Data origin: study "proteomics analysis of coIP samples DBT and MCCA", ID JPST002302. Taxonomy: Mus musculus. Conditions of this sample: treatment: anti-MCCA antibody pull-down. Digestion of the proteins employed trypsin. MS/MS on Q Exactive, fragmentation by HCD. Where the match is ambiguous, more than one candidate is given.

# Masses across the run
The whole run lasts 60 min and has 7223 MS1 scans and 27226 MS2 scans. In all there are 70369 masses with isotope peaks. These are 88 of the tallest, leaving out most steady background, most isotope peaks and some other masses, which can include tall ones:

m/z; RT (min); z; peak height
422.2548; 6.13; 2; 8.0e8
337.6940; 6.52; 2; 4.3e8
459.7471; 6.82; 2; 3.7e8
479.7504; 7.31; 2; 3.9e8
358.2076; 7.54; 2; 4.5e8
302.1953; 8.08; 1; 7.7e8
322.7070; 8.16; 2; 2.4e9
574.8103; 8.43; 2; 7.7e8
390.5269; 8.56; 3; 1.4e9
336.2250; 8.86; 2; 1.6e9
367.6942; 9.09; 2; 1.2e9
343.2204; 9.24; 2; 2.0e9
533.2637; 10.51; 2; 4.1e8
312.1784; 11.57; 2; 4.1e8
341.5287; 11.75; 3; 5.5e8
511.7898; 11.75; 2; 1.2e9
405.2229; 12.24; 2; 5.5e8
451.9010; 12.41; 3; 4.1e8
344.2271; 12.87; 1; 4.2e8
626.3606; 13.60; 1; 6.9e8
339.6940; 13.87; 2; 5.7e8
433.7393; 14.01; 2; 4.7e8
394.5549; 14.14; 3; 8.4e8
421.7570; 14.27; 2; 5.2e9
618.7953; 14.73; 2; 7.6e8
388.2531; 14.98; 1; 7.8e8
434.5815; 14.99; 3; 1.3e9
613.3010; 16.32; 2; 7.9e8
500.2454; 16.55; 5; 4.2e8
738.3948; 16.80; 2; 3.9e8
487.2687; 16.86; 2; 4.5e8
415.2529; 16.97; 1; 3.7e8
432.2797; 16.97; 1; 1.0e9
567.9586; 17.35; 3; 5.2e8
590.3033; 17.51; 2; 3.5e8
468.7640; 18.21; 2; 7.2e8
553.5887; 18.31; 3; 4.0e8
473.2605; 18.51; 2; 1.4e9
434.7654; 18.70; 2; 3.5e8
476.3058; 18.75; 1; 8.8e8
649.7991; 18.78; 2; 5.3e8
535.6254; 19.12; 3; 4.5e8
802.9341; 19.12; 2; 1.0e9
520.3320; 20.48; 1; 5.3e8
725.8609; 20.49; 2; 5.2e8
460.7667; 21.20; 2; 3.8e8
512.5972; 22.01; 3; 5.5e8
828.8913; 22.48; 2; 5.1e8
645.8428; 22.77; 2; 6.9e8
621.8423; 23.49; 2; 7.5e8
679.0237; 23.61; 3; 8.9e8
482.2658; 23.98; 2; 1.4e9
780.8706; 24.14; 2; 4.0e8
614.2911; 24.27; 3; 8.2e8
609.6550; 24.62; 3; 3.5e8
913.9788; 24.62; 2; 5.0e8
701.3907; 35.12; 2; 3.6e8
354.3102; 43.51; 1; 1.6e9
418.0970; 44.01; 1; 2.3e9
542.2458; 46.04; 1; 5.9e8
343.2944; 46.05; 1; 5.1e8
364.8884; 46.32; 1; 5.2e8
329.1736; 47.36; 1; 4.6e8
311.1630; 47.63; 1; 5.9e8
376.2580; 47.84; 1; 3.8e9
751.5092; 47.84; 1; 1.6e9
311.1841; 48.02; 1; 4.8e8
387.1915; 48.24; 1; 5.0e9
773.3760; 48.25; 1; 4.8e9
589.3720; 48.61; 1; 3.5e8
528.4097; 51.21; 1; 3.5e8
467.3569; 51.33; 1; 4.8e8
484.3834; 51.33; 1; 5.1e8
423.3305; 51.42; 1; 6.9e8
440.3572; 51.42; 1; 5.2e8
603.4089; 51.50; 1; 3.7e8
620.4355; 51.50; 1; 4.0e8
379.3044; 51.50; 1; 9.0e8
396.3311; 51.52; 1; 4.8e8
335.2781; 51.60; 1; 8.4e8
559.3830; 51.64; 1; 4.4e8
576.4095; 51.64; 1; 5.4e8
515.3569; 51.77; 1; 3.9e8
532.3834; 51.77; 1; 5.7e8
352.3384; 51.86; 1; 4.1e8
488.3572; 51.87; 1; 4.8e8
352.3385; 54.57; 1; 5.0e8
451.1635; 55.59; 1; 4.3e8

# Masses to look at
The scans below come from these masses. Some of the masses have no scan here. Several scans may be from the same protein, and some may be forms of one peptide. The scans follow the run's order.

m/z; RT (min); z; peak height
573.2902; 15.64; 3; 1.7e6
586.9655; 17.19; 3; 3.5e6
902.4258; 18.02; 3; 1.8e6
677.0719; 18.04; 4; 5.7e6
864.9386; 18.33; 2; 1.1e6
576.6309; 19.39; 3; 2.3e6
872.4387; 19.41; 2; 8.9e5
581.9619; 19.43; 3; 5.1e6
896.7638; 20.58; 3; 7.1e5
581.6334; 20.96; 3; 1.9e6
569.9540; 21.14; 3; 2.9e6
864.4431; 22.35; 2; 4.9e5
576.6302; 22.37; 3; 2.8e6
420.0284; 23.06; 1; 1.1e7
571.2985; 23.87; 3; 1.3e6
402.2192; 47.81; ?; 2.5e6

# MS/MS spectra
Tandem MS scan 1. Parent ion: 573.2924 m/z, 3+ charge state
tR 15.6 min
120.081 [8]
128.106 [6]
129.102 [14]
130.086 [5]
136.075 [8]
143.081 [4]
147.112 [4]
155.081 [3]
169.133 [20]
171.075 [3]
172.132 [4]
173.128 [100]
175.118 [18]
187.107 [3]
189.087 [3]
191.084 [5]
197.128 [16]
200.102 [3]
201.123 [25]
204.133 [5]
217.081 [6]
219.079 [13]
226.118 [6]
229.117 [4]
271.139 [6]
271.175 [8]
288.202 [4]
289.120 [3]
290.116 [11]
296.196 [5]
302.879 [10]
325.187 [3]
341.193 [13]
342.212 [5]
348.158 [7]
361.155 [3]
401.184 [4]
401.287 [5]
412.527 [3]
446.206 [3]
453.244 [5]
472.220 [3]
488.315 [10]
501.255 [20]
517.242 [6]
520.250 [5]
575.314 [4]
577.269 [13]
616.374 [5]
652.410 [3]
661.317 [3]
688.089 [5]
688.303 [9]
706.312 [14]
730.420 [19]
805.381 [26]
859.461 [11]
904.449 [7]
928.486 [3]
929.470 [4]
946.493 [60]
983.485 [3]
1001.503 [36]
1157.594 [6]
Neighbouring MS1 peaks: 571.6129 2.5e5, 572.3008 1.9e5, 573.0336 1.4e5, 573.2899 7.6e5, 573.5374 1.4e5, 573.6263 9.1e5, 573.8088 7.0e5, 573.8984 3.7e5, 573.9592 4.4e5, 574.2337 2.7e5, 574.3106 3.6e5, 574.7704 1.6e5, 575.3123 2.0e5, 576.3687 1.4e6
Peptide call: SIM(+15.99)AAAGVPVVEGYH(+15.99)GK, probability 40%
Protein: Methylcrotonoyl-CoA carboxylase subunit alpha, mitochondrial (Mccc1, Q99MR8), if the peptide is right
Fragment annotation: y1 = 147.112, y2 = 204.133, y4 = 520.250, y5 = 577.269, y6 = 706.312, y7 = 805.381, y8 = 904.449, y9 = 1001.503, y9++ = 501.255, y11 = 1157.594, b2 = 201.123, b3 = 348.158, y1-H2O = 129.102, y1-NH3 = 130.086, y2-NH3 = 187.107, y6-H2O = 688.303, y9-H2O = 983.485, b4-H2O = 401.184, b5-H2O = 472.220, a2 = 173.128, int AA = 143.081, int VP-CO = 169.133, int M(+15.99)A-CO = 191.084, int VP = 197.128, int AAG = 200.102, int M(+15.99)A = 219.079, int VE = 229.117, int AAAG = 271.139, int M(+15.99)AA = 290.116, int VPV = 296.196, int AGVP = 325.187, int M(+15.99)AAA = 361.155, imm Y = 136.075

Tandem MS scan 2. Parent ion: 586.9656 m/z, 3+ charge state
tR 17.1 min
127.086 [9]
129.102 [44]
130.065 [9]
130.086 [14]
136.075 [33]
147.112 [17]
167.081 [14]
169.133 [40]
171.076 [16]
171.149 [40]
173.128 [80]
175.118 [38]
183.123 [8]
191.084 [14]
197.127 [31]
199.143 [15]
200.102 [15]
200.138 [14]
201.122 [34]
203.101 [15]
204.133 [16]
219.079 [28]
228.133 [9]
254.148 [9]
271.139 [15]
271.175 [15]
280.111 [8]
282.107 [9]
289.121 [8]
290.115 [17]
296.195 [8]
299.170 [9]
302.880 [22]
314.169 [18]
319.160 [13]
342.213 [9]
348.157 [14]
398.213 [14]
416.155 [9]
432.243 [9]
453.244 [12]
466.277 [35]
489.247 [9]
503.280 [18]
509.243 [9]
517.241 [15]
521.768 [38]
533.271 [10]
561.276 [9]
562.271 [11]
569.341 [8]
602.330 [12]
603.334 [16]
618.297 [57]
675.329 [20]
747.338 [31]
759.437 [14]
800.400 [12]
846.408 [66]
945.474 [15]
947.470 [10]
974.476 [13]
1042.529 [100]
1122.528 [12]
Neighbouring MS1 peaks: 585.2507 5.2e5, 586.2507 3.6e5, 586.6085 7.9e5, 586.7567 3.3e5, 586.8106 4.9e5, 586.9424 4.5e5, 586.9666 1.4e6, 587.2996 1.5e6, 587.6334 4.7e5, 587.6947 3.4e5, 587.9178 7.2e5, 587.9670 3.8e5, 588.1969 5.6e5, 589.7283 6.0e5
Peptide call: SIM(+15.99)AAAGVPVVEGYH(+57.02)GK, probability 90%
Protein: Methylcrotonoyl-CoA carboxylase subunit alpha, mitochondrial (Mccc1, Q99MR8)
Fragment annotation: y1 = 147.112, y2 = 204.133, y3 = 398.213, y6 = 747.338, y7 = 846.408, y8 = 945.474, y9 = 1042.529, y9++ = 521.768, b2 = 201.122, b3 = 348.157, y1-H2O = 129.102, y1-NH3 = 130.086, a2 = 173.128, int VP-CO = 169.133, int VV-CO = 171.149, int M(+15.99)A-CO = 191.084, int VP = 197.127, int VV = 199.143, int AAG = 200.102, int M(+15.99)A = 219.079, int AGV = 228.133, int GVP = 254.148, int AAAG = 271.139, int M(+15.99)AA = 290.115, int VPV = 296.195, int AAGV = 299.170, imm Y = 136.075

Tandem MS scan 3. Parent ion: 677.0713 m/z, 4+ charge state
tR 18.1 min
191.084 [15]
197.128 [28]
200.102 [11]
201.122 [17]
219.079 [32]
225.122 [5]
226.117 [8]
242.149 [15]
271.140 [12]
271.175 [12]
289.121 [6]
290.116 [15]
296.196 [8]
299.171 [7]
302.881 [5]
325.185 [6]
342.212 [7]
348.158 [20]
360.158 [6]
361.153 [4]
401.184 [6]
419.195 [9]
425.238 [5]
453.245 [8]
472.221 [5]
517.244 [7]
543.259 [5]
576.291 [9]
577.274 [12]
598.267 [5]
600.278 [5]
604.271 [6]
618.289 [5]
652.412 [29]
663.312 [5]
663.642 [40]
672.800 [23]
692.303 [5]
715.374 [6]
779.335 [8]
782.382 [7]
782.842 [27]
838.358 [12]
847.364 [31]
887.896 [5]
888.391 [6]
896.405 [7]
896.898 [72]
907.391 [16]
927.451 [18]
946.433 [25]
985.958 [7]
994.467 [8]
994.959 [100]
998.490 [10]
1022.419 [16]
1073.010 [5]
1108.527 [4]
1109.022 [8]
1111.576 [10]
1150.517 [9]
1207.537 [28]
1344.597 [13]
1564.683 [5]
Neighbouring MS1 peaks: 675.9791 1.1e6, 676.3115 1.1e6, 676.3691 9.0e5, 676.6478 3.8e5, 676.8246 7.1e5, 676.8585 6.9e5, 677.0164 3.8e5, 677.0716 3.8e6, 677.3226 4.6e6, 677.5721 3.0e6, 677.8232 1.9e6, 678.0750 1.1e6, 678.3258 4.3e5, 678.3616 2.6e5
Relative to scan 2, this peptide measures about 946.38 Da heavier. The peaks in common include that scan's b2 and b3. Shifted by that mass, divided by the ion's charge: that scan's y2 to 1150.517 (y9 here), y3 to 1344.597 (y11 here), y9++ to 994.959 (y17++ here).
Peptide call: SIM(+15.99)AAAGVPVVEGYHGKDQSDQ(+0.98)C(+57.02)LR, probability 95%
Protein: Methylcrotonoyl-CoA carboxylase subunit alpha, mitochondrial (Mccc1, Q99MR8)
Fragment annotation: y4 = 577.274, y5 = 692.303, y6 = 779.335, y7 = 907.391, y8 = 1022.419, y9 = 1150.517, y10 = 1207.537, y10++ = 604.271, y11 = 1344.597, y11++ = 672.800, y13 = 1564.683, y13++ = 782.842, y14++ = 847.364, y15++ = 896.898, y15+++ = 598.267, y16++ = 946.433, y17++ = 994.959, y17+++ = 663.642, y19++ = 1073.010, y20++ = 1108.527, b2 = 201.122, b3 = 348.158, b4 = 419.195, b7 = 618.289, y2-NH3 = 271.175, y14-H2O++ = 838.358, y15-H2O++ = 887.896, y15-NH3++ = 888.391, y17-H2O++ = 985.958, b4-H2O = 401.184, b5-H2O = 472.221, b6-H2O = 543.259, b7-H2O = 600.278, b20-H2O++ = 998.490, int M(+15.99)A-CO = 191.084, int VP = 197.128, int AAG = 200.102, int M(+15.99)A = 219.079, int AAAG = 271.140, int M(+15.99)AA = 290.116, int VPV = 296.196, int AAGV = 299.171, int AGVP = 325.185, int M(+15.99)AAA = 361.153, int PVVE = 425.238, y20++ M+1 = 1109.022

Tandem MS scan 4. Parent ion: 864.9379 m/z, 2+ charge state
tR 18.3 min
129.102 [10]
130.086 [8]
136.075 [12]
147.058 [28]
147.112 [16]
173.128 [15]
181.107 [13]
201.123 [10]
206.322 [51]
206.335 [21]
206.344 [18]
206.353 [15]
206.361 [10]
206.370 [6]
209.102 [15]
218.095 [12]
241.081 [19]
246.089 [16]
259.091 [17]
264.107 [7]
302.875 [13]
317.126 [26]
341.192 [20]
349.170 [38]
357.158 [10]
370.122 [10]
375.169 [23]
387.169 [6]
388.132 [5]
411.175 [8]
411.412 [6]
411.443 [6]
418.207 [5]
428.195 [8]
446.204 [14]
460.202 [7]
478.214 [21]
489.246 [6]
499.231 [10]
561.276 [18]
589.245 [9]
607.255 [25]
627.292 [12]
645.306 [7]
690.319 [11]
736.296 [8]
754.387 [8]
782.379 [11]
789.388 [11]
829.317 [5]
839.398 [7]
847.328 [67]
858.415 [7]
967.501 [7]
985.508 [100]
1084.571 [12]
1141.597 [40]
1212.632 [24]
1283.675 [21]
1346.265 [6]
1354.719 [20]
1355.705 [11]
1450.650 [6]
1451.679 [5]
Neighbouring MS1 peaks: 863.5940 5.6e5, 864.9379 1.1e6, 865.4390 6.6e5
Peptide call: unassigned

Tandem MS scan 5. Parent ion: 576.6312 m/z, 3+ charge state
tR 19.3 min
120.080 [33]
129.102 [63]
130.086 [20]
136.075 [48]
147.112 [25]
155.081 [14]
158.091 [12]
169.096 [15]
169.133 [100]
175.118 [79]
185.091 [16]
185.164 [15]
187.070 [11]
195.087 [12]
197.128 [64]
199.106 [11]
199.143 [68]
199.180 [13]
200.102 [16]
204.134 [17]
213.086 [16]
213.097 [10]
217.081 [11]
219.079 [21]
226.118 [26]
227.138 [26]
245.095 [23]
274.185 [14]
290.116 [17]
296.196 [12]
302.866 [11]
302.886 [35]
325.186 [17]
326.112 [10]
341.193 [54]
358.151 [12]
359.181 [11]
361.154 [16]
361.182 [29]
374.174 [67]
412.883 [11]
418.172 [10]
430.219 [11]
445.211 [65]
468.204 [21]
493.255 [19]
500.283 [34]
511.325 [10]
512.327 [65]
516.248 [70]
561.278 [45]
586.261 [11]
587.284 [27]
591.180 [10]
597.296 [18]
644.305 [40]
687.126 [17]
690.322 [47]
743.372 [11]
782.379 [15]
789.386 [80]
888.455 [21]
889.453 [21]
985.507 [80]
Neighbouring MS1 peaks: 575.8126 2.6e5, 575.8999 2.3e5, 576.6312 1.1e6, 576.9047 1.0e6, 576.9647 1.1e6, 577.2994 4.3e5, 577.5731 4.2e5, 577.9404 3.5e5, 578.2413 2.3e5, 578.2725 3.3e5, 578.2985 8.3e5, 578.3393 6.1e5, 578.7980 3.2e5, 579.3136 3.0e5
Peptide call: (+42.01)-SIMAAAGVPVVEGYHGK, probability 90%
Protein: Methylcrotonoyl-CoA carboxylase subunit alpha, mitochondrial (Mccc1, Q99MR8)
Fragment annotation: y1 = 147.112, y2 = 204.134, y3 = 341.193, y5 = 561.278, y6 = 690.322, y7 = 789.386, y8 = 888.455, y9 = 985.507, y9++ = 493.255, b3 = 374.174, b4 = 445.211, b5 = 516.248, b6 = 587.284, b7 = 644.305, b8 = 743.372, y1-H2O = 129.102, y1-NH3 = 130.086, b16-H2O++ = 782.379, int VP-CO = 169.133, int EG = 187.070, int HG = 195.087, int VP = 197.128, int VV = 199.143, int AAG = 200.102, int VPV = 296.196, int AGVP = 325.186, int GYH = 358.151, imm Y = 136.075, y8 M+1 = 889.453

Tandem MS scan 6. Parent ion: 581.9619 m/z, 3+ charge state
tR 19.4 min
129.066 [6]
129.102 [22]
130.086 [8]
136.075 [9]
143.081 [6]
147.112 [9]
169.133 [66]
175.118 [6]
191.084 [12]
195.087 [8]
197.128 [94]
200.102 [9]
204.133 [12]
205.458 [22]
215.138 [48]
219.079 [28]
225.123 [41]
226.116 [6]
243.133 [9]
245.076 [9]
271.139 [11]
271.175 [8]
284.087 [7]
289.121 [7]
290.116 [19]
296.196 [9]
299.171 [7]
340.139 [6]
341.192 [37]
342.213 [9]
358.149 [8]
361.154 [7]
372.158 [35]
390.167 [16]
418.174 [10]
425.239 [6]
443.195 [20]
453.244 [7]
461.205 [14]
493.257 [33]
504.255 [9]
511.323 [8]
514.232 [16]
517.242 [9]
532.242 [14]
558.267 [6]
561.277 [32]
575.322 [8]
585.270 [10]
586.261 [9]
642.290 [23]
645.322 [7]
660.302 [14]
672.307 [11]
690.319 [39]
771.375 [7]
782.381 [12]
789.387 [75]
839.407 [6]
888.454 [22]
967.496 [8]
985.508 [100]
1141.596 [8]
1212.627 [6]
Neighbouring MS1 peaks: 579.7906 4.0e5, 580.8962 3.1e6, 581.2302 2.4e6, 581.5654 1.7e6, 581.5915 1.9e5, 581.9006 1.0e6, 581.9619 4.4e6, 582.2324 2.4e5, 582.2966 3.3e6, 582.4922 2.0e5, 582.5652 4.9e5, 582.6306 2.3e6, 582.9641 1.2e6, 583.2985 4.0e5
Compared with scan 5, this peptide measures about 15.99 Da heavier. Recurring here: scan 5's y2, y3, y5, y6, y7, y8, y9 and y9++. Shifted by that mass: scan 5's b3 to 390.167, b4 to 461.205, b5 to 532.242, b7 to 660.302.
Peptide call: (+42.01)-SIM(+15.99)AAAGVPVVEGYHGK, probability 90%
Protein: Methylcrotonoyl-CoA carboxylase subunit alpha, mitochondrial (Mccc1, Q99MR8)
Fragment annotation: y1 = 147.112, y2 = 204.133, y3 = 341.192, y4 = 504.255, y5 = 561.277, y6 = 690.319, y7 = 789.387, y8 = 888.454, y9 = 985.508, y9++ = 493.257, y11 = 1141.596, y12 = 1212.627, b2 = 243.133, b3 = 390.167, b4 = 461.205, b5 = 532.242, b7 = 660.302, y1-H2O = 129.102, y1-NH3 = 130.086, y6-H2O = 672.307, y7-H2O = 771.375, y9-H2O = 967.496, b2-H2O = 225.123, b3-H2O = 372.158, b4-H2O = 443.195, b5-H2O = 514.232, b6-H2O = 585.270, b7-H2O = 642.290, a2 = 215.138, int AG = 129.066, int AA = 143.081, int VP-CO = 169.133, int M(+15.99)A-CO = 191.084, int HG = 195.087, int VP = 197.128, int AAG = 200.102, int M(+15.99)A = 219.079, int AAAG = 271.139, int M(+15.99)AA = 290.116, int VPV = 296.196, int AAGV = 299.171, int GYH = 358.149, int M(+15.99)AAA = 361.154, int PVVE = 425.239, int PVVEGY = 645.322, imm Y = 136.075

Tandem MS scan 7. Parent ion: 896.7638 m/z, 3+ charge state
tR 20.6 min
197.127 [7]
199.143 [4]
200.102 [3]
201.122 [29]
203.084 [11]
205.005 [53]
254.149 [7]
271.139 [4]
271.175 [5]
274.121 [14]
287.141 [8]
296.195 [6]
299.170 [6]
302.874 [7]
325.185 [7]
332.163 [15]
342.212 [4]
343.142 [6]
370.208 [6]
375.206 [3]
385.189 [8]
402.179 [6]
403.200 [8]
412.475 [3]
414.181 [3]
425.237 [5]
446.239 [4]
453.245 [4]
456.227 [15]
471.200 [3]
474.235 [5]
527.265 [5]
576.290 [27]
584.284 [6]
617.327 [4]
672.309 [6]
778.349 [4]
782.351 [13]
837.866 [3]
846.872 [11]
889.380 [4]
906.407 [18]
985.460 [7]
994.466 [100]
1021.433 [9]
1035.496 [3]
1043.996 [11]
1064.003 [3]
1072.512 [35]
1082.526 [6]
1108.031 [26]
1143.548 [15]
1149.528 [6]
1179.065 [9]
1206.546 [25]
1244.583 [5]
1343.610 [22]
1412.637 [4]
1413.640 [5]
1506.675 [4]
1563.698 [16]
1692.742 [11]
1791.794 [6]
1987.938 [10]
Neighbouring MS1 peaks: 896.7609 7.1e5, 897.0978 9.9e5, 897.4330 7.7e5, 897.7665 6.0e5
Peptide call: SIMAAAGVPVVEGYHGKDQSDQC(+57.02)LR, probability 99%
Protein: Methylcrotonoyl-CoA carboxylase subunit alpha, mitochondrial (Mccc1, Q99MR8)
Fragment annotation: y4 = 576.290, y6 = 778.349, y7 = 906.407, y8 = 1021.433, y9 = 1149.528, y10 = 1206.546, y11 = 1343.610, y11++ = 672.309, y12 = 1506.675, y13 = 1563.698, y13++ = 782.351, y14 = 1692.742, y14++ = 846.872, y15 = 1791.794, y17 = 1987.938, y17++ = 994.466, y18++ = 1043.996, y19++ = 1072.512, y20++ = 1108.031, y21++ = 1143.548, y22++ = 1179.065, y23++ = 1244.583, b2 = 201.122, b3 = 332.163, b4 = 403.200, b5 = 474.235, y2-NH3 = 271.175, y7-NH3 = 889.380, y14-H2O++ = 837.866, y17-H2O++ = 985.460, y18-NH3++ = 1035.496, y19-NH3++ = 1064.003, b4-H2O = 385.189, b5-H2O = 456.227, b6-H2O = 527.265, b7-H2O = 584.284, a4 = 375.206, a5 = 446.239, int VP = 197.127, int VV = 199.143, int AAG = 200.102, int MA = 203.084, int GVP = 254.149, int AAAG = 271.139, int C(+57.02)L = 274.121, int VPV = 296.195, int AAGV = 299.170, int AGVP = 325.185, int QC(+57.02)L = 402.179, int PVVE = 425.237

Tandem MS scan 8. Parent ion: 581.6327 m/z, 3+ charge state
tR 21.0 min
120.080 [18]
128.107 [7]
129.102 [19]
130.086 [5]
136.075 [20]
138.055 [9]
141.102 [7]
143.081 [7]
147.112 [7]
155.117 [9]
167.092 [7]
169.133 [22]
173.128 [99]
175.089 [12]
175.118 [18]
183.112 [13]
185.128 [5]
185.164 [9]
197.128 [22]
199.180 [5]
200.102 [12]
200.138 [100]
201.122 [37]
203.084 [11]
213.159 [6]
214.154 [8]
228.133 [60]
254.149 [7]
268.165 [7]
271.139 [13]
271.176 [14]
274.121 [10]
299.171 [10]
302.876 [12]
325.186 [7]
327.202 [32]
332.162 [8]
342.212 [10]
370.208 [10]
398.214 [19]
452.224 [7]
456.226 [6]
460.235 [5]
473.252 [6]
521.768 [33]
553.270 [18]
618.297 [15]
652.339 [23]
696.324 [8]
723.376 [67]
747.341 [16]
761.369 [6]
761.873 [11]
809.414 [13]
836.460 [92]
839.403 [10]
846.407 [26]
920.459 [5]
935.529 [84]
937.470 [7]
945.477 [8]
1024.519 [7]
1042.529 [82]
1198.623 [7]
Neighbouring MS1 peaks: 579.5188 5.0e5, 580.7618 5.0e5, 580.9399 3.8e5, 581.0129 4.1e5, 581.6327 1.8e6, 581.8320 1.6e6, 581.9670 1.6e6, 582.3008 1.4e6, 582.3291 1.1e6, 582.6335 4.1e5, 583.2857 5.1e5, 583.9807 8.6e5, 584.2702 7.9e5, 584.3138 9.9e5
Compared with scan 2, the neutral mass is about 16.00 Da lighter. Recurring here: that scan's b2, y1, y3, y6, y7, y8, y9 and y9++. Moved by the same mass: that scan's b3 to 332.162.
Peptide call: SIMAAAGVPVVEGYH(+57.02)GK, probability 75%
Protein: Methylcrotonoyl-CoA carboxylase subunit alpha, mitochondrial (Mccc1, Q99MR8), if the peptide is right
Fragment annotation: y1 = 147.112, y3 = 398.214, y5 = 618.297, y6 = 747.341, y7 = 846.407, y8 = 945.477, y9 = 1042.529, y9++ = 521.768, y11 = 1198.623, b2 = 201.122, b3 = 332.162, y1-H2O = 129.102, y1-NH3 = 130.086, y9-H2O = 1024.519, b2-H2O = 183.112, b5-H2O = 456.226, b15-H2O++ = 761.369, a2 = 173.128, int AAG = 200.102, int AGV = 228.133, int GVP = 254.149, int AAAG = 271.139, int MAA = 274.121, int AAGV = 299.171, int AGVP = 325.186, imm Y = 136.075, b15-H2O++ M+1 = 761.873

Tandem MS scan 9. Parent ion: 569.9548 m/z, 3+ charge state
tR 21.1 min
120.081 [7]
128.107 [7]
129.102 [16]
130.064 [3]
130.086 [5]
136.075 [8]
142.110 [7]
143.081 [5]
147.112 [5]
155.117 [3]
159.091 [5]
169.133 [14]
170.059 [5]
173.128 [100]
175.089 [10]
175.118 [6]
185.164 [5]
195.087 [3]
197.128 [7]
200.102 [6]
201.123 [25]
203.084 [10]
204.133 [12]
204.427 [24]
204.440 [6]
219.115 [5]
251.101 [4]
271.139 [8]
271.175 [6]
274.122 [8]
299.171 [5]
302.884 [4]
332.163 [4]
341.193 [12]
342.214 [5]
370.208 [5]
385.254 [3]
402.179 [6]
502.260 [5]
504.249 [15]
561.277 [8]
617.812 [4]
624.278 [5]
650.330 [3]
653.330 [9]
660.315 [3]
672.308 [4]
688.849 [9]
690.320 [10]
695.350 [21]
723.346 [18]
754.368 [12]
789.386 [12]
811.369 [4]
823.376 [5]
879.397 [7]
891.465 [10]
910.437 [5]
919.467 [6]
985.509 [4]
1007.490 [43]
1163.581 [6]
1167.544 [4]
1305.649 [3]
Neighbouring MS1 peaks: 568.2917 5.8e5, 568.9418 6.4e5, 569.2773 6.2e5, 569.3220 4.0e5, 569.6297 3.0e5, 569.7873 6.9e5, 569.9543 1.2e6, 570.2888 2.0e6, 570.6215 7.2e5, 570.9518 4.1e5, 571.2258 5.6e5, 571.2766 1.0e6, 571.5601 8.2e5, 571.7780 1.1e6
Peptide call: none found

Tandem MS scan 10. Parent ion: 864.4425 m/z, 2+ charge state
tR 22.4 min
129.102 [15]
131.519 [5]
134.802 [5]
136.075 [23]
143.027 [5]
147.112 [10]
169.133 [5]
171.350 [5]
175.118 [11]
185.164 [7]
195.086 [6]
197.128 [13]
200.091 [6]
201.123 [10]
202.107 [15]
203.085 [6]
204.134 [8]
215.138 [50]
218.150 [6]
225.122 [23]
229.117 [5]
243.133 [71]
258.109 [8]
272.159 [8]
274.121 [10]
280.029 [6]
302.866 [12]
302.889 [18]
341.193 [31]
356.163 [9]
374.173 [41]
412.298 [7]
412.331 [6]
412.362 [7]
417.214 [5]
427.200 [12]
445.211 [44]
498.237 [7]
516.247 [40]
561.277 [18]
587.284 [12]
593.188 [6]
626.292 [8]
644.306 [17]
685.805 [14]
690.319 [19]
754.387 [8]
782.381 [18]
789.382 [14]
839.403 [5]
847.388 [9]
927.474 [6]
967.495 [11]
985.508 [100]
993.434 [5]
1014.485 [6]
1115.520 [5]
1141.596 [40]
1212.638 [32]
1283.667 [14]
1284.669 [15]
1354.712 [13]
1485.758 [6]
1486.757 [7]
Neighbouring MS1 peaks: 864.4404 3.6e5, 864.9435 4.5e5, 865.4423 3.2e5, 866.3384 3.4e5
The same neutral mass as scan 5, in a different charge state, but 3 min later. Recurring here: that scan's b7, y1, y2, y3, y5, y6, y7 and y9.
Peptide call: (+42.01)-SIMAAAGVPVVEGYHGK, probability 90%
Protein: Methylcrotonoyl-CoA carboxylase subunit alpha, mitochondrial (Mccc1, Q99MR8)
Fragment annotation: y1 = 147.112, y2 = 204.134, y3 = 341.193, y5 = 561.277, y6 = 690.319, y7 = 789.382, y9 = 985.508, y11 = 1141.596, y12 = 1212.638, y13 = 1283.667, y14 = 1354.712, y15 = 1485.758, b2 = 243.133, b3 = 374.173, b4 = 445.211, b5 = 516.247, b6 = 587.284, b7 = 644.306, y1-H2O = 129.102, y9-H2O = 967.495, b2-H2O = 225.122, b3-H2O = 356.163, b4-H2O = 427.200, b5-H2O = 498.237, b7-H2O = 626.292, b16-H2O++ = 782.381, a2 = 215.138, a4 = 417.214, int VP-CO = 169.133, int HG = 195.086, int VP = 197.128, int VE-CO = 201.123, int MA = 203.085, int VE = 229.117, int MAA = 274.121, imm Y = 136.075, y13 M+1 = 1284.669, y15 M+1 = 1486.757

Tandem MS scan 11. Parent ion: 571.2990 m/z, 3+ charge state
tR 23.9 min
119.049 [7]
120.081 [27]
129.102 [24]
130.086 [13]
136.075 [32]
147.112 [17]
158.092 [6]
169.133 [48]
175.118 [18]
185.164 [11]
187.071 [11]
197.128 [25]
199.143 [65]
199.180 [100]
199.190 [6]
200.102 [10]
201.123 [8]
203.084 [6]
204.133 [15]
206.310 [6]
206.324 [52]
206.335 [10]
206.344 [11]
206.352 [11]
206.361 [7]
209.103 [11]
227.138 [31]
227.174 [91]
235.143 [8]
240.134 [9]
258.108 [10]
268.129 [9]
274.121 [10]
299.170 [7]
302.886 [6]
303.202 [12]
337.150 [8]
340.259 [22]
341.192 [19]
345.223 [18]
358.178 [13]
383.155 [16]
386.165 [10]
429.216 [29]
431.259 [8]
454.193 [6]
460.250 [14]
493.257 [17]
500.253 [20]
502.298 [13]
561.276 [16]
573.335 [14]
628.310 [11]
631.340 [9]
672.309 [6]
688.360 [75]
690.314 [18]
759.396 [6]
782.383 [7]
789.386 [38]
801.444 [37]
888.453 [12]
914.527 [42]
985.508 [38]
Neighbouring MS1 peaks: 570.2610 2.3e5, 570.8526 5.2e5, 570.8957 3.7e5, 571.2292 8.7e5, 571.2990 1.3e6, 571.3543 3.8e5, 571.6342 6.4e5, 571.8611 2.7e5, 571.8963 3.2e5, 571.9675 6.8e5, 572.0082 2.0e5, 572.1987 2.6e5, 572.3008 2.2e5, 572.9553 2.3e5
Compared with scan 10, this peptide measures about 16.00 Da lighter. Recurring here: that scan's y1, y2, y3, y5, y6, y7 and y9. Shifted by that mass: that scan's b2 to 227.138, b3 to 358.178, b4 to 429.216, b5 to 500.253, b7 to 628.310.
Peptide call: (+26.02)-SIMAAAGVPVVEGYHGK, probability 90%
Protein: Methylcrotonoyl-CoA carboxylase subunit alpha, mitochondrial (Mccc1, Q99MR8)
Fragment annotation: y1 = 147.112, y2 = 204.133, y3 = 341.192, y5 = 561.276, y6 = 690.314, y7 = 789.386, y8 = 888.453, y9 = 985.508, y9++ = 493.257, b2 = 227.138, b3 = 358.178, b4 = 429.216, b5 = 500.253, b7 = 628.310, y1-H2O = 129.102, y1-NH3 = 130.086, y6-H2O = 672.309, y6-NH3++ = 337.150, a2 = 199.143, int AAG = 200.102, int MAA = 274.121, int AAGV = 299.170, imm Y = 136.075

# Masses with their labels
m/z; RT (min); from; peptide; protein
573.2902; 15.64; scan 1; SIM(+15.99)AAAGVPVVEGYH(+15.99)GK (only a guess); Mccc1, if the peptide is right
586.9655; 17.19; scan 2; SIM(+15.99)AAAGVPVVEGYH(+57.02)GK; Mccc1
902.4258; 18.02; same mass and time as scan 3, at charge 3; SIM(+15.99)AAAGVPVVEGYHGKDQSDQ(+0.98)C(+57.02)LR; Mccc1
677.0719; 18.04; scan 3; SIM(+15.99)AAAGVPVVEGYHGKDQSDQ(+0.98)C(+57.02)LR; Mccc1
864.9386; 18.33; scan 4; unassigned; -
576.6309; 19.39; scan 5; (+42.01)-SIMAAAGVPVVEGYHGK; Mccc1
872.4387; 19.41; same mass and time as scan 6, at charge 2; (+42.01)-SIM(+15.99)AAAGVPVVEGYHGK; Mccc1
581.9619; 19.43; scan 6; (+42.01)-SIM(+15.99)AAAGVPVVEGYHGK; Mccc1
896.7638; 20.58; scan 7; SIMAAAGVPVVEGYHGKDQSDQC(+57.02)LR; Mccc1
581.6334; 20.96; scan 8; SIMAAAGVPVVEGYH(+57.02)GK (uncertain); Mccc1, if the peptide is right
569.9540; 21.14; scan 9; unassigned; -
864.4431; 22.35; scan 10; (+42.01)-SIMAAAGVPVVEGYHGK; Mccc1
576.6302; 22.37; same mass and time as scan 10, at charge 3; (+42.01)-SIMAAAGVPVVEGYHGK; Mccc1
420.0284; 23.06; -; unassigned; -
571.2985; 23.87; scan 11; (+26.02)-SIMAAAGVPVVEGYHGK; Mccc1
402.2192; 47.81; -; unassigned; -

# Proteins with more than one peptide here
- Scans 2, 3, 5, 6, 7, 10 and 11: 2 peptides of Methylcrotonoyl-CoA carboxylase subunit alpha, mitochondrial (Mccc1, Q99MR8). These scans cover residues 164-188 of its 717 residues. Scans 1 and 8 may belong here too.